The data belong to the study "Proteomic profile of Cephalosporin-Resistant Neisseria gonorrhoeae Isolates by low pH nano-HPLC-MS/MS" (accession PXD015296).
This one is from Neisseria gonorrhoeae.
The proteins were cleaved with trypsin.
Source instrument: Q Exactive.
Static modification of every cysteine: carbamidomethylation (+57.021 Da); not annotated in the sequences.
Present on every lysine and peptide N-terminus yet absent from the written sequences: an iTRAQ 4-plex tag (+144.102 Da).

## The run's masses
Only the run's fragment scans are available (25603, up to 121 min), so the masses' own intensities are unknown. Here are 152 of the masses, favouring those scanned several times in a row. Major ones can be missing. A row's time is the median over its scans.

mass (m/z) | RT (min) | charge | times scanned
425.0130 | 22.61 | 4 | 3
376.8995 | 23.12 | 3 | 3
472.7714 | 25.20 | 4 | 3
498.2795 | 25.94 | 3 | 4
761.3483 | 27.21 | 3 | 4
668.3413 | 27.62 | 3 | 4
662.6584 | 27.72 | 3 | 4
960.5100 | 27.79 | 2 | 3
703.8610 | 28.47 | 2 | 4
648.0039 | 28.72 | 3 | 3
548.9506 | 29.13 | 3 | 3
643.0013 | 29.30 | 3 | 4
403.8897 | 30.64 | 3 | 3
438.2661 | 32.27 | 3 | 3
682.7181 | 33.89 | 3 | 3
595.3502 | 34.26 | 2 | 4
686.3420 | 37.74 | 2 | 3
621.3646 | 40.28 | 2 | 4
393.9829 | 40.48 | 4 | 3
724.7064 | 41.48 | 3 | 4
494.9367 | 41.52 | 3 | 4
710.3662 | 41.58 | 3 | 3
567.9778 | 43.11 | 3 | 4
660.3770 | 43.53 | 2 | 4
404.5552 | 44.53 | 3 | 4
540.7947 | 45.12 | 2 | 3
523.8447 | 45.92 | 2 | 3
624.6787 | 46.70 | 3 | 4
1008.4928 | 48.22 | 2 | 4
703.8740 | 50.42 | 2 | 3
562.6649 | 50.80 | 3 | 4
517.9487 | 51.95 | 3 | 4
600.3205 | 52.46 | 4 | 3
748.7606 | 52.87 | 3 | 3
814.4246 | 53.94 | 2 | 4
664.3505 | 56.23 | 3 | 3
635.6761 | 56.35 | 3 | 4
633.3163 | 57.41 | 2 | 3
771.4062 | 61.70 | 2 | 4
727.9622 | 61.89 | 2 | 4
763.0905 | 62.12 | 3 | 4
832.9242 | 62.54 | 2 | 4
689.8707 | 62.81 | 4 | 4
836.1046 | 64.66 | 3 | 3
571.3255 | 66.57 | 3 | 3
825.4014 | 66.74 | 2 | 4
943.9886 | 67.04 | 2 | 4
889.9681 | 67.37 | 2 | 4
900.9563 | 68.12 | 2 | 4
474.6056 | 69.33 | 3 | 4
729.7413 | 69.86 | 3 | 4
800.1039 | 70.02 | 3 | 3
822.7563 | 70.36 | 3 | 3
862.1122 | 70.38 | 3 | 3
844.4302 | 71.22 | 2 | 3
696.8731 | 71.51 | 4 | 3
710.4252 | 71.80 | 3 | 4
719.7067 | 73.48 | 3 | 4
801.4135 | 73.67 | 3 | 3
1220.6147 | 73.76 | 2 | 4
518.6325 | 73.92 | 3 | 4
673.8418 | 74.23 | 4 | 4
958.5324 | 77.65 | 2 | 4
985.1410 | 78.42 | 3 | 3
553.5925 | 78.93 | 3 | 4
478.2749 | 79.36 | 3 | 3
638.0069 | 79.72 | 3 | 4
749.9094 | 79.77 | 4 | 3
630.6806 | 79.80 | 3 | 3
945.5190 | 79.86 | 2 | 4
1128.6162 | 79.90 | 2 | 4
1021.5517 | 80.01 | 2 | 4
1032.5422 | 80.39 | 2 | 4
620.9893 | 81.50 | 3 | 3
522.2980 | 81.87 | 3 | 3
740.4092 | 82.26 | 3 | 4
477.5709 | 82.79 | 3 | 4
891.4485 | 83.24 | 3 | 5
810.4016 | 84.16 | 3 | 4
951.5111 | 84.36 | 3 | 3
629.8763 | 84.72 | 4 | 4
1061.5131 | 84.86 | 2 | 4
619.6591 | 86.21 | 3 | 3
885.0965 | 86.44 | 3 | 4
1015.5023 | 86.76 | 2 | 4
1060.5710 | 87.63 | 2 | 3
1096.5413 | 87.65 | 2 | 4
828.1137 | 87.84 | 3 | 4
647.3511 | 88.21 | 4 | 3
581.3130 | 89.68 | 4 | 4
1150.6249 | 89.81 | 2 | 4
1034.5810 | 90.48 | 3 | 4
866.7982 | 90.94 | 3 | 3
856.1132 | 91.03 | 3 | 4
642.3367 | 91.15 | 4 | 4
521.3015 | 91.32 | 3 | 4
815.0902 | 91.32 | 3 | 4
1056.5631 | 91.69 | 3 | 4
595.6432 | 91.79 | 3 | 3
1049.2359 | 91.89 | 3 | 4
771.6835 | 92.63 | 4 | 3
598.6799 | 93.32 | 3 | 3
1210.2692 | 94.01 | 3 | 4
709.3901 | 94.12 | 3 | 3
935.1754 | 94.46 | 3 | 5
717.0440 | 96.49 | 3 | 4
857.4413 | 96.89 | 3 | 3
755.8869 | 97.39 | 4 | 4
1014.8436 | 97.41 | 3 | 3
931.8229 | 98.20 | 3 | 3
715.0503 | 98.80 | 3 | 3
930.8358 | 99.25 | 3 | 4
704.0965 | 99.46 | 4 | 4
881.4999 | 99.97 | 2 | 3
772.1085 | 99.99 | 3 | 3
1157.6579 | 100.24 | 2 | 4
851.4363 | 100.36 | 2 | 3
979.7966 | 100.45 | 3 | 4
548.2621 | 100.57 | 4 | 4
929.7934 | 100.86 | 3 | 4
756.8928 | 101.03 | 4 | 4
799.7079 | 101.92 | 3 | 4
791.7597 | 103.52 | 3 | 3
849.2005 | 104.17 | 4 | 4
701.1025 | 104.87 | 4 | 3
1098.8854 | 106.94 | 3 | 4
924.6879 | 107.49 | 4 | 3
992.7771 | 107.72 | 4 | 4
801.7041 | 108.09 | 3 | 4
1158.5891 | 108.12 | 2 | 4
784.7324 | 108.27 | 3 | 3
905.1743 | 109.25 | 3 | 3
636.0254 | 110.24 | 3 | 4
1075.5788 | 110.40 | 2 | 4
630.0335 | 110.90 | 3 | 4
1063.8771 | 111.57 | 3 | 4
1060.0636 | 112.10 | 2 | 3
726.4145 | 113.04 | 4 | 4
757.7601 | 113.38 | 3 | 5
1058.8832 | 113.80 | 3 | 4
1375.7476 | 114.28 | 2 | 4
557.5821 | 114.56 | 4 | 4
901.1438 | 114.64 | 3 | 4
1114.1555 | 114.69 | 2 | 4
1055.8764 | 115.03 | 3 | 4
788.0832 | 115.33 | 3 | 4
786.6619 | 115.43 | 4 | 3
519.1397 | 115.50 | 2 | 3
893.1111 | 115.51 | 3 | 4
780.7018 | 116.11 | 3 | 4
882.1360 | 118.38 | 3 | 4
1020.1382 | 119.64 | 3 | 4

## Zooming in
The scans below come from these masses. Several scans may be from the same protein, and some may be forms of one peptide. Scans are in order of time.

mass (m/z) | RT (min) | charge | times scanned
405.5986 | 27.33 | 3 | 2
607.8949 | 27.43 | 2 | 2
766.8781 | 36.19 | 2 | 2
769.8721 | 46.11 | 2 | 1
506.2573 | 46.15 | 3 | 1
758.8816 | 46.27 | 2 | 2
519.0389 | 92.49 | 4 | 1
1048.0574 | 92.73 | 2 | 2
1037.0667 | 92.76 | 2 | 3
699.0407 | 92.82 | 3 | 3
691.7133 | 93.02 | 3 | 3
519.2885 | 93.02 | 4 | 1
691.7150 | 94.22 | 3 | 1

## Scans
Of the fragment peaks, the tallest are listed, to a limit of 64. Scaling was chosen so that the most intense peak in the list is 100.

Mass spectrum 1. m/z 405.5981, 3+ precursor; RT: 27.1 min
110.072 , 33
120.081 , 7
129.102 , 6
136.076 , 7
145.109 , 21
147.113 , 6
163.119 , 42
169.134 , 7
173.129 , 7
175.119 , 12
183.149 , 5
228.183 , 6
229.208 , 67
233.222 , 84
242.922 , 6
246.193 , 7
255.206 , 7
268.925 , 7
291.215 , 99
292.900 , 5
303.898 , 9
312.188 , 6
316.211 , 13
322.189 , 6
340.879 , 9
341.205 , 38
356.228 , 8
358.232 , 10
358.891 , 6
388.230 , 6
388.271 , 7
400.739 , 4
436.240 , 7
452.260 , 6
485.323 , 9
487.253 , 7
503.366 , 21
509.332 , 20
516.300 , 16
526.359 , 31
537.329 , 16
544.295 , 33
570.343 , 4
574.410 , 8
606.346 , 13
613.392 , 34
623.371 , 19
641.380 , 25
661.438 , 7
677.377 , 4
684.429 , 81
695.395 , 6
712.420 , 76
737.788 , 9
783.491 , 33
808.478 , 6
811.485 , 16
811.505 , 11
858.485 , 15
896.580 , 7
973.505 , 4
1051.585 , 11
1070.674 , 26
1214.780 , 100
Fragment ions:
mz,ion
291.215,y(1) +K
503.366,y(3) +VL
574.410,y(4) +A
661.438,y(5) +S
358.232,b(2) +GR
641.380,b(5) +PVS
712.420,b(6) +A
811.485,b(7) +V
341.205,b(2)-NH3
537.329,b(4)-NH3
623.371,b(5)-H2O
312.188,b(5)-H2O++
695.395,b(6)-NH3
613.392,a(5)
684.429,a(6)
783.491,a(7)
1214.780,parent
145.109,tag ion
Hits:
* GRPVSAVLK, probability 0.99
Source protein: Leucine--tRNA ligase (leuS, Q5FAJ3)

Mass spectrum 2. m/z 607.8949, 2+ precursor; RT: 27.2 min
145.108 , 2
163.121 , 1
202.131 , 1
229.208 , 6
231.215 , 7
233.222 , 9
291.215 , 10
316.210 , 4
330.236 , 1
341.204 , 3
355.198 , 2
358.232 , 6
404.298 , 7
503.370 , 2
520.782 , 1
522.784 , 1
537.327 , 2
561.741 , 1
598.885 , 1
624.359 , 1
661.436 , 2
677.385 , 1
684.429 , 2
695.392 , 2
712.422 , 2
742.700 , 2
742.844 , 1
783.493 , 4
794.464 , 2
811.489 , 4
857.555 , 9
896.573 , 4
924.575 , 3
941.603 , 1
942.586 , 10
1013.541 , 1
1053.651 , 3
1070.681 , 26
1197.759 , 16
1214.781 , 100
Same neutral mass as scan 1, in a different charge state and at about the same time. The peaks in common include that scan's b(2), b(6), b(7), y(1), y(3) and y(5).
Fragment ions:
mz,ion
291.215,y(1) +K
404.298,y(2) +L
503.370,y(3) +V
661.436,y(5) +SA
857.555,y(7) +PV
202.131,b(1) +G
358.232,b(2) +R
712.422,b(6)
811.489,b(7) +V
924.575,b(8) +L
341.204,b(2)-NH3
537.327,b(4)-NH3
624.359,b(5)-NH3
695.392,b(6)-NH3
794.464,b(7)-NH3
330.236,a(2)
684.429,a(6)
783.493,a(7)
896.573,a(8)
598.885,parent-H2O++
1214.781,parent
355.198,internal PVSA
145.108,tag ion
Hits:
* GRPVSAVLK, probability 0.99
Source protein: Leucine--tRNA ligase (leuS, Q5FAJ3)

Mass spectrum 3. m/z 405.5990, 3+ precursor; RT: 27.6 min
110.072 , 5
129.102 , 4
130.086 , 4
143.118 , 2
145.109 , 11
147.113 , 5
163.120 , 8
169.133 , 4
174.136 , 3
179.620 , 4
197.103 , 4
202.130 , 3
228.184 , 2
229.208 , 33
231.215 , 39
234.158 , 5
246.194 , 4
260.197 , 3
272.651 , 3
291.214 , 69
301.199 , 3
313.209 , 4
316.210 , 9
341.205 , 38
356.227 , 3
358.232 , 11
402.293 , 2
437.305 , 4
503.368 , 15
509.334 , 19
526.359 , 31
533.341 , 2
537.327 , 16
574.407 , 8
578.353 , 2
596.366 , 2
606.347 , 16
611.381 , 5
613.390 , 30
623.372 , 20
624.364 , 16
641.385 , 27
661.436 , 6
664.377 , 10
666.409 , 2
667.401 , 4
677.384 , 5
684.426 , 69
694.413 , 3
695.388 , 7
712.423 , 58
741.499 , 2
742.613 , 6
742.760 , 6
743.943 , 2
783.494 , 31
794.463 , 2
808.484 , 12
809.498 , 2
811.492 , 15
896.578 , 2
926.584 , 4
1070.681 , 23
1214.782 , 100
Same neutral mass as scan 2, at another charge and at about the same time. The peaks in common include scan 2's b(1), b(2), b(6), b(7), y(1), y(3) and y(5).
Fragment ions:
mz,ion
291.214,y(1) +K
503.368,y(3) +VL
574.407,y(4) +A
661.436,y(5) +S
202.130,b(1) +G
358.232,b(2) +R
179.620,b(2)++
641.385,b(5) +PVS
712.423,b(6) +A
811.492,b(7) +V
341.205,b(2)-NH3
537.327,b(4)-NH3
623.372,b(5)-H2O
624.364,b(5)-NH3
694.413,b(6)-H2O
794.463,b(7)-NH3
174.136,a(1)
613.390,a(5)
684.426,a(6)
783.494,a(7)
1214.782,parent
145.109,tag ion
Hits:
* GRPVSAVLK, probability 0.99
Source protein: Leucine--tRNA ligase (leuS, Q5FAJ3)

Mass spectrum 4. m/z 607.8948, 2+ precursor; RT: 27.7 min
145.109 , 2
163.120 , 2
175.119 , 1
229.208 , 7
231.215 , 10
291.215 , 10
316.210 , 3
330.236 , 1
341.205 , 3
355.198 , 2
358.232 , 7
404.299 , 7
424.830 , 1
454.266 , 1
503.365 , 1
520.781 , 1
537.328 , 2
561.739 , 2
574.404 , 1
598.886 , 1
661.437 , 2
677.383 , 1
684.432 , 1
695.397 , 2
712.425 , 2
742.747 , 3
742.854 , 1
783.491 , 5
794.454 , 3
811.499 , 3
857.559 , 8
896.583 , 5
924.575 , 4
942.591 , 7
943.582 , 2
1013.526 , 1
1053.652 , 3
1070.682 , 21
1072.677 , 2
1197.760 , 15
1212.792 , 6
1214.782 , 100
The same neutral mass as scan 3, at another charge and at about the same time. Recurring here: scan 3's b(2), b(6), y(1), y(3), y(4) and y(5).
Fragment ions:
mz,ion
291.215,y(1) +K
404.299,y(2) +L
503.365,y(3) +V
574.404,y(4) +A
661.437,y(5) +S
857.559,y(7) +PV
358.232,b(2) +GR
712.425,b(6)
924.575,b(8) +VL
341.205,b(2)-NH3
537.328,b(4)-NH3
695.397,b(6)-NH3
330.236,a(2)
684.432,a(6)
896.583,a(8)
598.886,parent-H2O++
1214.782,parent
355.198,internal PVSA
454.266,internal PVSAV
145.109,tag ion
Hits:
* GRPVSAVLK, probability 0.99
Source protein: Leucine--tRNA ligase (leuS, Q5FAJ3)

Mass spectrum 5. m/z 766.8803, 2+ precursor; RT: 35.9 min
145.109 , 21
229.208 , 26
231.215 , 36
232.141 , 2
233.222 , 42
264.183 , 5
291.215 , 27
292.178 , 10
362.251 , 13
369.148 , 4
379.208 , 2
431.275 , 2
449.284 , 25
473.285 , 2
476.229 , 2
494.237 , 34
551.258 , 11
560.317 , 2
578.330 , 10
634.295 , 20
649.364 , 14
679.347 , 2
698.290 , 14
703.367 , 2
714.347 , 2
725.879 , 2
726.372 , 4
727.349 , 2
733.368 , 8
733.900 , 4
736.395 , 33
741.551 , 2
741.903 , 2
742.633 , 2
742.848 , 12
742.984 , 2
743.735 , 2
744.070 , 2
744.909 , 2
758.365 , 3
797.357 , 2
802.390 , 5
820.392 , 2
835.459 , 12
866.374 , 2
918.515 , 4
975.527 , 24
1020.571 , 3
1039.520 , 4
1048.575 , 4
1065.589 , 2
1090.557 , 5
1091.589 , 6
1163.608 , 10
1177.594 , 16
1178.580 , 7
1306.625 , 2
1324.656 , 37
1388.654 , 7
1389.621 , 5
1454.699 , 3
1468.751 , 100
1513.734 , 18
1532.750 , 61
Fragment ions:
mz,ion
291.215,y(1) +K
362.251,y(2) +A
449.284,y(3) +S
578.330,y(4) +E
649.364,y(5) +A
736.395,y(6) +S
835.459,y(7) +V
1039.520,y(9) +GM[Oxidation]
292.178,b(1) +F
379.208,b(2) +S
494.237,b(3) +D
551.258,b(4) +G
698.290,b(5) +M[Oxidation]
797.357,b(6) +V
431.275,y(3)-H2O
560.317,y(4)-H2O
975.527,y(9)-CH4SO
476.229,b(3)-H2O
634.295,b(5)-CH4SO
733.368,b(6)-CH4SO
820.392,b(7)-CH4SO
866.374,b(7)-H2O
264.183,a(1)
758.365,parent-NH3++
1532.750,parent
145.109,tag ion
Hits:
* FSDGM[Oxidation]VSAESAK, probability 0.99
Source protein: Leucine--tRNA ligase (leuS, Q5FAJ3)

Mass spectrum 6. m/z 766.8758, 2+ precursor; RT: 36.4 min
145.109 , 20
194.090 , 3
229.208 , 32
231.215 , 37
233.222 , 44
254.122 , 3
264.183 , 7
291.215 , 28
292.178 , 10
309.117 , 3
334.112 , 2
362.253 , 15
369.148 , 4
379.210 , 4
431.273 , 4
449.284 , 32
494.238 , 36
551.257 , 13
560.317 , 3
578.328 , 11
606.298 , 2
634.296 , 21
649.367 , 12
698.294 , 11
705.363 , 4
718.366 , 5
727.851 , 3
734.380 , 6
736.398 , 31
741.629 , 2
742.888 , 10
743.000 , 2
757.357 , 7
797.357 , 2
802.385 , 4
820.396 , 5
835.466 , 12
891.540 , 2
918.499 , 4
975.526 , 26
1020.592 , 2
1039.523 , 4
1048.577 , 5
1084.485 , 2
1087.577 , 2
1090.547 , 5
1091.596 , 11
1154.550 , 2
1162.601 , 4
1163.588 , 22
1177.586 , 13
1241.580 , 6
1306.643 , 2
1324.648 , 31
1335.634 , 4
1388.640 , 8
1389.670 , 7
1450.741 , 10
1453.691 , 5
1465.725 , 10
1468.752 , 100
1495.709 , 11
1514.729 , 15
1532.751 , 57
The same precursor as scan 5. Recurring here: that scan's y(1), y(2), y(3), y(4), y(5), y(6), y(7) and y(9).
Fragment ions:
mz,ion
291.215,y(1) +K
362.253,y(2) +A
449.284,y(3) +S
578.328,y(4) +E
649.367,y(5) +A
736.398,y(6) +S
835.466,y(7) +V
1039.523,y(9) +GM[Oxidation]
1154.550,y(10) +D
1241.580,y(11) +S
292.178,b(1) +F
379.210,b(2) +S
494.238,b(3) +D
551.257,b(4) +G
698.294,b(5) +M[Oxidation]
797.357,b(6) +V
1084.485,b(9) +SAE
431.273,y(3)-H2O
560.317,y(4)-H2O
918.499,y(8)-CH4SO
975.526,y(9)-CH4SO
1090.547,y(10)-CH4SO
1177.586,y(11)-CH4SO
634.296,b(5)-CH4SO
820.396,b(7)-CH4SO
264.183,a(1)
1532.751,parent
145.109,tag ion
Hits:
* FSDGM[Oxidation]VSAESAK, probability 0.99
Source protein: Leucine--tRNA ligase (leuS, Q5FAJ3)

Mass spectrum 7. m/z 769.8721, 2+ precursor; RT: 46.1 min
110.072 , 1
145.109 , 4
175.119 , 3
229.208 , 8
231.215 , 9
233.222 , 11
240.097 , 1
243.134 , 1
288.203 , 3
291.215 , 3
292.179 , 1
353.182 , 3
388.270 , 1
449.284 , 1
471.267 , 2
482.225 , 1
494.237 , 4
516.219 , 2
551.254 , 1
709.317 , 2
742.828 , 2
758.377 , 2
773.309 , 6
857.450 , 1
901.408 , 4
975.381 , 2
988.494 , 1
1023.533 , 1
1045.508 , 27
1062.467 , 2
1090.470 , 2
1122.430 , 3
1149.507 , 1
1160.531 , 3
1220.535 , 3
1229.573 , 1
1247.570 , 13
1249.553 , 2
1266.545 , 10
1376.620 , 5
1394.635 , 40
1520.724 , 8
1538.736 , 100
Relative to scan 5, this peptide measures about 5.98 Da heavier. Shared peaks include that scan's b(1), b(3), b(4), y(1) and y(3). Moved by the same mass: that scan's y(9) to 1045.508.
Fragment ions:
mz,ion
291.215,y(1) +K
449.284,y(3) +SA
758.377,y(6) +SAE[Cation:Na]
857.450,y(7) +V
988.494,y(8) +M
1045.508,y(9) +G
1160.531,y(10) +D
1247.570,y(11) +S
292.179,b(1) +F
494.237,b(3) +SD
551.254,b(4) +G
1090.470,b(9)
1229.573,y(11)-H2O
1062.467,a(9)
1538.736,parent
145.109,tag ion
Hits:
* FSDGMVSAESAK with a sodium ion in place of a proton (+21.982 Da) (unlocalised), probability 0.90
Source protein: Leucine--tRNA ligase (leuS, Q5FAJ3)

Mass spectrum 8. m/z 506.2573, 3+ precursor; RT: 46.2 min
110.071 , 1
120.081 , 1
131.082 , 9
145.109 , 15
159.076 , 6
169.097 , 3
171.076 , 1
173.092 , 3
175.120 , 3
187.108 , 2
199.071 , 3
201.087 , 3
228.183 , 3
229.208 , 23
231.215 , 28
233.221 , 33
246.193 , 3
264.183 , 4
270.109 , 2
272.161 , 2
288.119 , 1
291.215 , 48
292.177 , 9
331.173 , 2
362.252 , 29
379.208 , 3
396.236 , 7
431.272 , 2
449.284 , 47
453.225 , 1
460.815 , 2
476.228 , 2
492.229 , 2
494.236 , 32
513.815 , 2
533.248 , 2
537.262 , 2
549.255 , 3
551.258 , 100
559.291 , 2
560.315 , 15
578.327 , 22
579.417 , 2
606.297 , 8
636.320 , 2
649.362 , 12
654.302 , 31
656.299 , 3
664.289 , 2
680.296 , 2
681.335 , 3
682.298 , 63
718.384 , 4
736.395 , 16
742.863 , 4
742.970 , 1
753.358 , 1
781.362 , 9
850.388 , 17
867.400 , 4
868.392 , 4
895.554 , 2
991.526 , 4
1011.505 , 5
Against scan 6, this peptide measures about 15.99 Da lighter. The peaks in common include scan 6's b(3), b(4), y(1), y(2), y(3), y(4), y(5) and y(6). Shifted by that mass: that scan's b(5) to 682.298, b(6) to 781.362.
Fragment ions:
mz,ion
291.215,y(1) +K
362.252,y(2) +A
449.284,y(3) +S
578.327,y(4) +E
649.362,y(5) +A
736.395,y(6) +S
292.177,b(1) +F
379.208,b(2) +S
494.236,b(3) +D
551.258,b(4) +G
682.298,b(5) +M
781.362,b(6) +V
868.392,b(7) +S
431.272,y(3)-H2O
560.315,y(4)-H2O
718.384,y(6)-H2O
476.228,b(3)-H2O
533.248,b(4)-H2O
664.289,b(5)-H2O
850.388,b(7)-H2O
264.183,a(1)
654.302,a(5)
131.082,internal SA-CO
159.076,internal SA
169.097,internal VS-H2O
173.092,internal AE-CO
187.108,internal VS
201.087,internal AE
270.109,internal SAE-H2O
288.119,internal SAE
120.081,imm. F
145.109,tag ion
Hits:
* FSDGMVSAESAK, probability 0.99
Source protein: Leucine--tRNA ligase (leuS, Q5FAJ3)

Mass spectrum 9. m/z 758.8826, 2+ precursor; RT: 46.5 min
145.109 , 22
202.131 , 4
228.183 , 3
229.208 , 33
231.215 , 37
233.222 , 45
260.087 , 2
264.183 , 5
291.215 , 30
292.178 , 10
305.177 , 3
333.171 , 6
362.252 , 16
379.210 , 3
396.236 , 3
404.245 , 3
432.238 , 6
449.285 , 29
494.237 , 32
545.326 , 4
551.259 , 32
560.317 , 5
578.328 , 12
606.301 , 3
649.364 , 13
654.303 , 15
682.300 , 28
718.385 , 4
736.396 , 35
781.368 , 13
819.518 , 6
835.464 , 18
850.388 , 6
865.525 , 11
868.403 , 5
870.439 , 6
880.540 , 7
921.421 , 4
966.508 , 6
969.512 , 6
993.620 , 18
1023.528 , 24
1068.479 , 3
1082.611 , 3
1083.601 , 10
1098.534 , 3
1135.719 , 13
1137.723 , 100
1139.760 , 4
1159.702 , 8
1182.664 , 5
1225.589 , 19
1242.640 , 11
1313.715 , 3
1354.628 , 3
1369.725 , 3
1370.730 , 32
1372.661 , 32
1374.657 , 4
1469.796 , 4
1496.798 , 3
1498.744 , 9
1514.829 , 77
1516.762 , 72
Same neutral mass as scan 8, at another charge and at about the same time. The peaks in common include that scan's b(6), b(7), y(1), y(2), y(3), y(4), y(5) and y(6).
Fragment ions:
mz,ion
291.215,y(1) +K
362.252,y(2) +A
449.285,y(3) +S
578.328,y(4) +E
649.364,y(5) +A
736.396,y(6) +S
835.464,y(7) +V
966.508,y(8) +M
1023.528,y(9) +G
1225.589,y(11) +SD
292.178,b(1) +F
379.210,b(2) +S
494.237,b(3) +D
551.259,b(4) +G
682.300,b(5) +M
781.368,b(6) +V
868.403,b(7) +S
1068.479,b(9) +AE
560.317,y(4)-H2O
718.385,y(6)-H2O
850.388,b(7)-H2O
921.421,b(8)-H2O
264.183,a(1)
654.303,a(5)
1516.762,parent
260.087,internal SDG
145.109,tag ion
Hits:
* FSDGMVSAESAK, probability 0.99
Source protein: Leucine--tRNA ligase (leuS, Q5FAJ3)

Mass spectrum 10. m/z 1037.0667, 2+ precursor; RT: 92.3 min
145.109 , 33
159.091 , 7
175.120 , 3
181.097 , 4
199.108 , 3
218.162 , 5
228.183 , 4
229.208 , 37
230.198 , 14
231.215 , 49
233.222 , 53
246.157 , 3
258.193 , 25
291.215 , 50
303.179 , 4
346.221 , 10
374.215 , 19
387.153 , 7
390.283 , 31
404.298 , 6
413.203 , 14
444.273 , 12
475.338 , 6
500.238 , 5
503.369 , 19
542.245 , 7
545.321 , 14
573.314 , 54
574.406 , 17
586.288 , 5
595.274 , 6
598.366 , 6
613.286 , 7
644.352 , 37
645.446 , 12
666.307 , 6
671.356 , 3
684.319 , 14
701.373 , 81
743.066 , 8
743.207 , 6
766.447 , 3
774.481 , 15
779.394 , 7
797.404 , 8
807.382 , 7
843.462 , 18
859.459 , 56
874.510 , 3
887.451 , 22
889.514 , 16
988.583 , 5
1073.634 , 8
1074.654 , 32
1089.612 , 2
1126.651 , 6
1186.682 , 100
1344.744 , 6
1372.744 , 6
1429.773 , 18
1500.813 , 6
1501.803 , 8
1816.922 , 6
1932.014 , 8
Fragment ions:
mz,ion
291.215,y(1) +K
390.283,y(2) +V
503.369,y(3) +L
574.406,y(4) +A
645.446,y(5) +A
774.481,y(6) +E
889.514,y(7) +D
988.583,y(8) +V
1089.612,y(9) +T
545.321,y(9)++
1186.682,y(10) +P
1372.744,y(11) +W
1429.773,y(12) +G
1500.813,y(13) +A
258.193,b(1) +L
444.273,b(2) +W
573.314,b(3) +E
644.352,b(4) +A
701.373,b(5) +G
887.451,b(6) +W
230.198,a(1)
859.459,a(6)
181.097,internal PT-H2O
199.108,internal PT
387.153,internal DEAA
413.203,internal PTVD
542.245,internal PTVDE
613.286,internal PTVDEA
159.091,imm. W
145.109,tag ion
Hits:
* LWEAGWPTVDEAALVK, probability 0.99
Source protein: Leucine--tRNA ligase (leuS, Q5FAJ3)

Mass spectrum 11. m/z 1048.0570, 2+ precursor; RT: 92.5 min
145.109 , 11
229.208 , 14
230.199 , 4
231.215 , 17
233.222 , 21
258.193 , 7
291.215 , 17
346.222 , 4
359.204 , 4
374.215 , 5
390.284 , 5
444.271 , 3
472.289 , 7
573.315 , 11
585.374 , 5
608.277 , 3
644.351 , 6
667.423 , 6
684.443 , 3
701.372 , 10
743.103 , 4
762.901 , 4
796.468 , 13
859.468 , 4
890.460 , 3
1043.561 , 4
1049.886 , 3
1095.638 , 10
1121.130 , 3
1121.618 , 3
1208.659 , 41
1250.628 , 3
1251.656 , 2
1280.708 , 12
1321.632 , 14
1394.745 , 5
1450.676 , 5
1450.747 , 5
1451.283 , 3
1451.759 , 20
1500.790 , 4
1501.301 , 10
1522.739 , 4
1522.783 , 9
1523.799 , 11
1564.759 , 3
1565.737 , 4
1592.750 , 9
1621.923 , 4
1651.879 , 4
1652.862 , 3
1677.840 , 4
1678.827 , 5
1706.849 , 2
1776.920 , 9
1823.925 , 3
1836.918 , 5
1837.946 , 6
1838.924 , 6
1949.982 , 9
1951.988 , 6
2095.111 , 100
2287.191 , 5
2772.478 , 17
Relative to scan 10, the neutral mass is about 21.98 Da heavier. Shared peaks include scan 10's b(1), b(2), b(3), b(4), b(5), y(1) and y(2). Moved by the same mass: scan 10's y(10) to 1208.659, y(11) to 1394.745, y(12) to 1451.759.
Fragment ions:
mz,ion
291.215,y(1) +K
390.284,y(2) +V
1208.659,y(10)
1394.745,y(11) +W
1451.759,y(12) +G
258.193,b(1) +L
444.271,b(2) +W
573.315,b(3) +E
644.351,b(4) +A
701.372,b(5) +G
1321.632,b(10)
1450.676,b(11) +E
1592.750,b(13) +AA
230.199,a(1)
1564.759,a(13)
2095.111,parent
145.109,tag ion
Hits:
* LWEAGWPTVDEAALVK + a sodium ion in place of a proton (+21.982 Da) (site open), probability 0.90
Source protein: Leucine--tRNA ligase (leuS, Q5FAJ3)

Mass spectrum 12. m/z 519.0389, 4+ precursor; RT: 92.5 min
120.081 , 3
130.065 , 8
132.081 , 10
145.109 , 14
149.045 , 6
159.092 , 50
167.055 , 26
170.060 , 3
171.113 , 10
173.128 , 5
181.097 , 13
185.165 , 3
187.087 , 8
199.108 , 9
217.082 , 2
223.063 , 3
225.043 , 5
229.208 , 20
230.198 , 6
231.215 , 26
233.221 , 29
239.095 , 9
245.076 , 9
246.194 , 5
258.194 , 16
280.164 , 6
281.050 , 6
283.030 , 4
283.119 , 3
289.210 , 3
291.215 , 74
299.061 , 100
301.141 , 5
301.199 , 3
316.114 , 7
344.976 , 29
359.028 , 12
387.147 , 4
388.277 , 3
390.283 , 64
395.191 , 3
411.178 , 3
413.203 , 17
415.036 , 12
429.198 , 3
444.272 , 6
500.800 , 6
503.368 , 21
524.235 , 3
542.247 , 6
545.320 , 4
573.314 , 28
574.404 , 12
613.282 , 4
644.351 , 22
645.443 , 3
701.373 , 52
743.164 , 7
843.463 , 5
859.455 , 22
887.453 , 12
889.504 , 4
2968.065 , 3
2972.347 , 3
Same neutral mass as scan 10, in a different charge state and at about the same time. Recurring here: that scan's b(6), y(1), y(2), y(3), y(4), y(5), y(7) and y(9)++.
Fragment ions:
mz,ion
291.215,y(1) +K
390.283,y(2) +V
503.368,y(3) +L
574.404,y(4) +A
645.443,y(5) +A
889.504,y(7) +DE
545.320,y(9)++ +TV
258.194,b(1) +L
444.272,b(2) +W
573.314,b(3) +E
644.351,b(4) +A
701.373,b(5) +G
887.453,b(6) +W
230.198,a(1)
859.455,a(6)
171.113,internal PT-CO
181.097,internal PT-H2O
199.108,internal PT
217.082,internal DE-CO
245.076,internal DE
316.114,internal DEA
413.203,internal PTVD
542.247,internal PTVDE
613.282,internal PTVDEA
159.092,imm. W
145.109,tag ion
Hits:
* LWEAGWPTVDEAALVK, probability 0.99
Source protein: Leucine--tRNA ligase (leuS, Q5FAJ3)

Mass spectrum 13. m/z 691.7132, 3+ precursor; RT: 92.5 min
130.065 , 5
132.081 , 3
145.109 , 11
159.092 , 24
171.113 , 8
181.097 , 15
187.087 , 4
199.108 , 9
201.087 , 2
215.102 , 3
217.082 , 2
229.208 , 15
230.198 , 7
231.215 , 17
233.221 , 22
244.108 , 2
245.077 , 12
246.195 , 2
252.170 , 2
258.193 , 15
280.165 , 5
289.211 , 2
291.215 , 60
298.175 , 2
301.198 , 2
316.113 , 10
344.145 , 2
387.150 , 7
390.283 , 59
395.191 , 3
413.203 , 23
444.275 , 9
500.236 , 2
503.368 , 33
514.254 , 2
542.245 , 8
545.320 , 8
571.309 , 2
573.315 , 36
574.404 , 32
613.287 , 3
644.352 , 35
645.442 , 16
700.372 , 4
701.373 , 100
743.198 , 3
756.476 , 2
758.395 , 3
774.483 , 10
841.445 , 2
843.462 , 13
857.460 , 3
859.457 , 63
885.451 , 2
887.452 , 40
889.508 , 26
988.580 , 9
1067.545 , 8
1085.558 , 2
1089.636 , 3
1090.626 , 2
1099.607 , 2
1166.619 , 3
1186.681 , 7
Same neutral mass as scan 10, at another charge and at about the same time. Shared peaks include that scan's y(4), y(5), y(6), y(7), y(8), y(9), y(9)++ and y(10).
Fragment ions:
mz,ion
291.215,y(1) +K
390.283,y(2) +V
503.368,y(3) +L
574.404,y(4) +A
645.442,y(5) +A
774.483,y(6) +E
889.508,y(7) +D
988.580,y(8) +V
1089.636,y(9) +T
545.320,y(9)++
1186.681,y(10) +P
258.193,b(1) +L
444.275,b(2) +W
573.315,b(3) +E
644.352,b(4) +A
701.373,b(5) +G
887.452,b(6) +W
1085.558,b(8) +PT
756.476,y(6)-H2O
1067.545,b(8)-H2O
1166.619,b(9)-H2O
230.198,a(1)
859.457,a(6)
171.113,internal PT-CO
181.097,internal PT-H2O
199.108,internal PT
201.087,internal EA
215.102,internal VD
217.082,internal DE-CO
244.108,internal GW
245.077,internal DE
280.165,internal PTV-H2O
298.175,internal PTV
316.113,internal DEA
344.145,internal VDE
387.150,internal DEAA
413.203,internal PTVD
542.245,internal PTVDE
613.287,internal PTVDEA
159.092,imm. W
145.109,tag ion
Hits:
* LWEAGWPTVDEAALVK, probability 0.99
Source protein: Leucine--tRNA ligase (leuS, Q5FAJ3)

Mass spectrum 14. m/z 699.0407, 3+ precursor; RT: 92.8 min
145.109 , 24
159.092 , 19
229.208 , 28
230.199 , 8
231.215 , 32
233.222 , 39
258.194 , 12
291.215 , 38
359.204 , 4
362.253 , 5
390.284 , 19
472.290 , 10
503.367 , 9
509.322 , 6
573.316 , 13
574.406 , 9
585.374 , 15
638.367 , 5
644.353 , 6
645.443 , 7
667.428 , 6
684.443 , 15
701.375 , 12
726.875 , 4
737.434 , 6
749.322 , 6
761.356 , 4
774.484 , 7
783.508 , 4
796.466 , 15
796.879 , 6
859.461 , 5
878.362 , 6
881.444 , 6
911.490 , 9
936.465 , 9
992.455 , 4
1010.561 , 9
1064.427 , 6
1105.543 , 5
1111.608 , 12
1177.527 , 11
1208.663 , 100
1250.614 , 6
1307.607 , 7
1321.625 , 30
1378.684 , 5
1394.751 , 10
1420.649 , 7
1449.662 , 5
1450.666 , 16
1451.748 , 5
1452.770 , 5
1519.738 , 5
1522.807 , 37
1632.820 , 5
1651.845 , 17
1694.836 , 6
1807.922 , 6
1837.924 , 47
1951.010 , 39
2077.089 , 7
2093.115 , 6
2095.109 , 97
Same neutral mass as scan 11, at another charge and at about the same time. Recurring here: scan 11's b(4), b(5), b(10), b(11), y(1), y(2), y(10) and y(11).
Fragment ions:
mz,ion
291.215,y(1) +K
390.284,y(2) +V
503.367,y(3) +L
574.406,y(4) +A
645.443,y(5) +A
774.484,y(6) +E
911.490,y(7) +D[Cation:Na]
1010.561,y(8) +V
1111.608,y(9) +T
1208.663,y(10) +P
1394.751,y(11) +W
1522.807,y(13) +AG
1651.845,y(14) +E
1837.924,y(15) +W
258.194,b(1) +L
573.316,b(3) +WE
644.353,b(4) +A
701.375,b(5) +G
1321.625,b(10)
1450.666,b(11) +E
230.199,a(1)
2095.109,parent
159.092,imm. W
145.109,tag ion
Hits:
* LWEAGWPTVDEAALVK with a sodium ion in place of a proton (+21.982 Da) (unlocalised), probability 0.90
Source protein: Leucine--tRNA ligase (leuS, Q5FAJ3)

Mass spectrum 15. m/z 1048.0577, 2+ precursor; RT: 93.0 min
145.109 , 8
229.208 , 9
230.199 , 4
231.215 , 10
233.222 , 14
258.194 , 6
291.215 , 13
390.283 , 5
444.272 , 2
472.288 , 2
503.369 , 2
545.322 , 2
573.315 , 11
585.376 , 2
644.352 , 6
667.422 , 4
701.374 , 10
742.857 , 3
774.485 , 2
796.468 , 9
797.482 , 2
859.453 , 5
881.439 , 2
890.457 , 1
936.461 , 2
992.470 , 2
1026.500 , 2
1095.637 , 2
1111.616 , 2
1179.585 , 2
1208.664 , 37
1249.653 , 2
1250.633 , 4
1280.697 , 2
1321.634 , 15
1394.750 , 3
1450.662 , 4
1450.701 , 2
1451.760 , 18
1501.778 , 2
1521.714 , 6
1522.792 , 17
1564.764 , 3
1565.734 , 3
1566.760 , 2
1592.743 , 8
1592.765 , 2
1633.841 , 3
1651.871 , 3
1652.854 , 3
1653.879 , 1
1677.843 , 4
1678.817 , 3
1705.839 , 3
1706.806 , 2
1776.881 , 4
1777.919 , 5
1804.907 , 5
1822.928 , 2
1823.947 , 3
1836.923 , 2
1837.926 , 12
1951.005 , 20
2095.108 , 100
Same neutral mass as scan 14, at another charge and at about the same time. Recurring here: that scan's y(2), y(3), y(6), y(9), y(10), y(11), y(13) and y(15).
Fragment ions:
mz,ion
291.215,y(1) +K
390.283,y(2) +V
503.369,y(3) +L
774.485,y(6) +EAA
1111.616,y(9) +TVD[Cation:Na]
1208.664,y(10) +P
1394.750,y(11) +W
1451.760,y(12) +G
1522.792,y(13) +A
1837.926,y(15) +WE
258.194,b(1) +L
444.272,b(2) +W
573.315,b(3) +E
644.352,b(4) +A
701.374,b(5) +G
1321.634,b(10)
1450.662,b(11) +E
1521.714,b(12) +A
1592.743,b(13) +A
1705.839,b(14) +L
1804.907,b(15) +V
1633.841,y(14)-H2O
230.199,a(1)
545.322,a(3)
1677.843,a(14)
2095.108,parent
145.109,tag ion
Hits:
* LWEAGWPTVDEAALVK with a sodium ion in place of a proton (+21.982 Da); the site is not settled, probability 0.90
Source protein: Leucine--tRNA ligase (leuS, Q5FAJ3)

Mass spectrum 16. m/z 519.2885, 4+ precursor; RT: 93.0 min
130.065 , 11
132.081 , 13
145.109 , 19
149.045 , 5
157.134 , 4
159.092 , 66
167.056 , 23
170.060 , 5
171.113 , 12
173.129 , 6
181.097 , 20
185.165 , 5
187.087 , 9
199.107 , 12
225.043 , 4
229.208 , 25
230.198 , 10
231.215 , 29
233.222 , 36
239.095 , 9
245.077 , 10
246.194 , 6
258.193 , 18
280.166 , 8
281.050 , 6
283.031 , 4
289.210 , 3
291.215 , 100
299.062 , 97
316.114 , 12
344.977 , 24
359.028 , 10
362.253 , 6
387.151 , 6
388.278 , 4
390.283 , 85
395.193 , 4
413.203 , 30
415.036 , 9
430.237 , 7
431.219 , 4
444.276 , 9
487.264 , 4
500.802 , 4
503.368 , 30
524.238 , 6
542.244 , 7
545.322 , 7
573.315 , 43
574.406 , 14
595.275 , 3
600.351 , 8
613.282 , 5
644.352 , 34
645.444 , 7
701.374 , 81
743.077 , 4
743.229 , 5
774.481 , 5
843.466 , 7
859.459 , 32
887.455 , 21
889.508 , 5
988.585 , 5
Fragment ions:
mz,ion
291.215,y(1) +K
390.283,y(2) +V
503.368,y(3) +L
574.406,y(4) +A
645.444,y(5) +A
774.481,y(6) +E
889.508,y(7) +D
988.585,y(8) +V
545.322,y(9)++ +T
258.193,b(1) +L
444.276,b(2) +W
573.315,b(3) +E
644.352,b(4) +A
701.374,b(5) +G
887.455,b(6) +W
230.198,a(1)
859.459,a(6)
171.113,internal PT-CO
181.097,internal PT-H2O
199.107,internal PT
245.077,internal DE
316.114,internal DEA
387.151,internal DEAA
413.203,internal PTVD
542.244,internal PTVDE
613.282,internal PTVDEA
159.092,imm. W
145.109,tag ion
Hits:
* LWEAGWPTVDEAALVK with an M+1 precursor, probability 0.99
Source protein: Leucine--tRNA ligase (leuS, Q5FAJ3)

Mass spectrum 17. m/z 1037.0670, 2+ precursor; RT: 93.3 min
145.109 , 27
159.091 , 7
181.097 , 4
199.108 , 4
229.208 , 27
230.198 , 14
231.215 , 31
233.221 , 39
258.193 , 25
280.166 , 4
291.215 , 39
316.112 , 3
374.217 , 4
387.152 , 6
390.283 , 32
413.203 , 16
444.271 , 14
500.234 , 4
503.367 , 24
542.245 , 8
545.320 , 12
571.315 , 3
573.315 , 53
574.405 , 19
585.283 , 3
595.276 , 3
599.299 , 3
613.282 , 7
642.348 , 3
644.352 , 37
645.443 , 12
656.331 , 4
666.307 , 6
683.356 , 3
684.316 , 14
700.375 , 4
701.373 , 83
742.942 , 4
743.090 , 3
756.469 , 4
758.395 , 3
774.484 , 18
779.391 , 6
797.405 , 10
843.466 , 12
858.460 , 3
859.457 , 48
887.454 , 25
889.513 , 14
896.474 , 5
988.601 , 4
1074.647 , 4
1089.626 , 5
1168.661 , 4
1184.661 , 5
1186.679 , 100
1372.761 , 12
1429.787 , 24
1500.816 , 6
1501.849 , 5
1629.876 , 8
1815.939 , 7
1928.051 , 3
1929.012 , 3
Same precursor as scan 10. Shared peaks include that scan's y(6), y(7), y(9), y(9)++, y(10), y(11), y(12) and y(13).
Fragment ions:
mz,ion
291.215,y(1) +K
390.283,y(2) +V
503.367,y(3) +L
574.405,y(4) +A
645.443,y(5) +A
774.484,y(6) +E
889.513,y(7) +D
1089.626,y(9) +TV
545.320,y(9)++
1186.679,y(10) +P
1372.761,y(11) +W
1429.787,y(12) +G
1500.816,y(13) +A
1815.939,y(15) +WE
258.193,b(1) +L
444.271,b(2) +W
573.315,b(3) +E
644.352,b(4) +A
701.373,b(5) +G
887.454,b(6) +W
756.469,y(6)-H2O
1168.661,y(10)-H2O
683.356,b(5)-H2O
230.198,a(1)
859.457,a(6)
181.097,internal PT-H2O
199.108,internal PT
316.112,internal DEA
387.152,internal DEAA
413.203,internal PTVD
542.245,internal PTVDE
613.282,internal PTVDEA
159.091,imm. W
145.109,tag ion
Hits:
* LWEAGWPTVDEAALVK, probability 0.99
Source protein: Leucine--tRNA ligase (leuS, Q5FAJ3)

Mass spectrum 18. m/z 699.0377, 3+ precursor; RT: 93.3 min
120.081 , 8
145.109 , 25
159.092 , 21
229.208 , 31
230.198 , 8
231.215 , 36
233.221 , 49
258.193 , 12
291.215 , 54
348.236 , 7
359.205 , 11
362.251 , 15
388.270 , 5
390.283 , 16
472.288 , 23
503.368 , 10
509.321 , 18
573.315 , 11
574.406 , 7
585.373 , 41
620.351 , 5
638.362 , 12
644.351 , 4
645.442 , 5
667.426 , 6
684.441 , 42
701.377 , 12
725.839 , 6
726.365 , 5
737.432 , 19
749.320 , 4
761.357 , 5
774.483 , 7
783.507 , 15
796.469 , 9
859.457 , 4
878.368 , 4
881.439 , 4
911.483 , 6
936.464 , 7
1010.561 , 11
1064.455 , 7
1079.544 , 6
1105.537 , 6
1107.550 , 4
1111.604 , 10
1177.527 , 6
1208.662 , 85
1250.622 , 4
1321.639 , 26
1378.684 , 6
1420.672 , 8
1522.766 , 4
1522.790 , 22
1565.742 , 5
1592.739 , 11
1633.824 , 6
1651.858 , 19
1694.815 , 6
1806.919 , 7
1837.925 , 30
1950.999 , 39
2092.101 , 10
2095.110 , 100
The same neutral mass as scan 11, in a different charge state. Shared peaks include scan 11's b(3), b(4), b(5), b(10), b(13), y(1), y(2) and y(10).
Fragment ions:
mz,ion
291.215,y(1) +K
390.283,y(2) +V
503.368,y(3) +L
574.406,y(4) +A
645.442,y(5) +A
774.483,y(6) +E
911.483,y(7) +D[Cation:Na]
1010.561,y(8) +V
1111.604,y(9) +T
1208.662,y(10) +P
1522.790,y(13) +AGW
1651.858,y(14) +E
1837.925,y(15) +W
258.193,b(1) +L
573.315,b(3) +WE
644.351,b(4) +A
701.377,b(5) +G
1321.639,b(10)
1592.739,b(13) +EAA
1633.824,y(14)-H2O
230.198,a(1)
2095.110,parent
159.092,imm. W
145.109,tag ion
Hits:
* LWEAGWPTVDEAALVK + a sodium ion in place of a proton (+21.982 Da) (site open), probability 0.90
Source protein: Leucine--tRNA ligase (leuS, Q5FAJ3)

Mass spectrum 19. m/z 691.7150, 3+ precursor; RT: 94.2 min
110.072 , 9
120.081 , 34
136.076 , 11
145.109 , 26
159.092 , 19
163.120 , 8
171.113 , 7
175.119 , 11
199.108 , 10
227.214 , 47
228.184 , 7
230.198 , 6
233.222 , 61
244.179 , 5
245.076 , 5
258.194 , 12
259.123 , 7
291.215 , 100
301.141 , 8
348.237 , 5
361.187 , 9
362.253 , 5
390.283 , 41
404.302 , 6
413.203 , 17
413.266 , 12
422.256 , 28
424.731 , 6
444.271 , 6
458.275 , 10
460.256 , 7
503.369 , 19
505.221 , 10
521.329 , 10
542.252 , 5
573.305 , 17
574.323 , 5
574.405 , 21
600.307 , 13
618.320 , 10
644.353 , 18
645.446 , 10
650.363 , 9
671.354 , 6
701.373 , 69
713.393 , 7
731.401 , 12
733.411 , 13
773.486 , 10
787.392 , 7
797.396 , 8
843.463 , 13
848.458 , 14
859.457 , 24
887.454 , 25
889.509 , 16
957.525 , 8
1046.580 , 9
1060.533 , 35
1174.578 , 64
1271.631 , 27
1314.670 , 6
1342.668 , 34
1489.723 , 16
The same neutral mass as scan 12, in a different charge state, but 2 min later. The peaks in common include scan 12's b(5), b(6), y(1), y(2), y(3), y(4), y(5) and y(7).
Fragment ions:
mz,ion
291.215,y(1) +K
390.283,y(2) +V
503.369,y(3) +L
574.405,y(4) +A
645.446,y(5) +A
889.509,y(7) +DE
258.194,b(1) +L
444.271,b(2) +W
644.353,b(4) +EA
701.373,b(5) +G
887.454,b(6) +W
230.198,a(1)
859.457,a(6)
413.203,internal PTVD
159.092,imm. W
145.109,tag ion
Hits:
* LWEAGWPTVDEAALVK, probability 0.99
Source protein: Leucine--tRNA ligase (leuS, Q5FAJ3)
Further peaks fit a co-eluting peptide: NMDAKPDNPAFTNFLM[Oxidation]EVMK, charge 4, m/z 691.10; its peaks: y(2) 422.256, b(3) 505.221, y(4) 650.363, b(5) 848.458, b(7) 1060.533, b(8) 1174.578, b(9) 1271.631, b(10) 1342.668

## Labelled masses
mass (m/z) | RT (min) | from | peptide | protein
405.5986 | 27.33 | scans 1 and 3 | GRPVSAVLK | leuS
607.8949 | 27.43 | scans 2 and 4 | GRPVSAVLK | leuS
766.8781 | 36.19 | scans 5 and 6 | FSDGM[Oxidation]VSAESAK | leuS
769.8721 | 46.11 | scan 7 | FSDGMVSAESAK, carrying a sodium ion in place of a proton (+21.982 Da) at an undetermined site | leuS
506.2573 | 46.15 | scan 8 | FSDGMVSAESAK | leuS
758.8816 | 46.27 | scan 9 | FSDGMVSAESAK | leuS
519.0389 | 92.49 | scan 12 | LWEAGWPTVDEAALVK | leuS
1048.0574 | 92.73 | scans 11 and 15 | LWEAGWPTVDEAALVK plus a sodium ion in place of a proton (+21.982 Da), site not determined | leuS
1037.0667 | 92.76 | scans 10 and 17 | LWEAGWPTVDEAALVK | leuS
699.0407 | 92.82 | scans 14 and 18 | LWEAGWPTVDEAALVK plus a sodium ion in place of a proton (+21.982 Da), site not determined | leuS
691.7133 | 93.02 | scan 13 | LWEAGWPTVDEAALVK | leuS
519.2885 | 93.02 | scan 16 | LWEAGWPTVDEAALVK with an M+1 precursor | leuS
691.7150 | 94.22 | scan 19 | LWEAGWPTVDEAALVK | leuS

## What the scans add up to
- Scans 1, 2, 3, 4, 5, 6, 7, 8, 9, 10, 11, 12, 13, 14, 15, 16, 17, 18 and 19: 3 peptides of Leucine--tRNA ligase (leuS, Q5FAJ3). These scans cover residues 522-533, 613-621 and 799-814 of its 876 residues.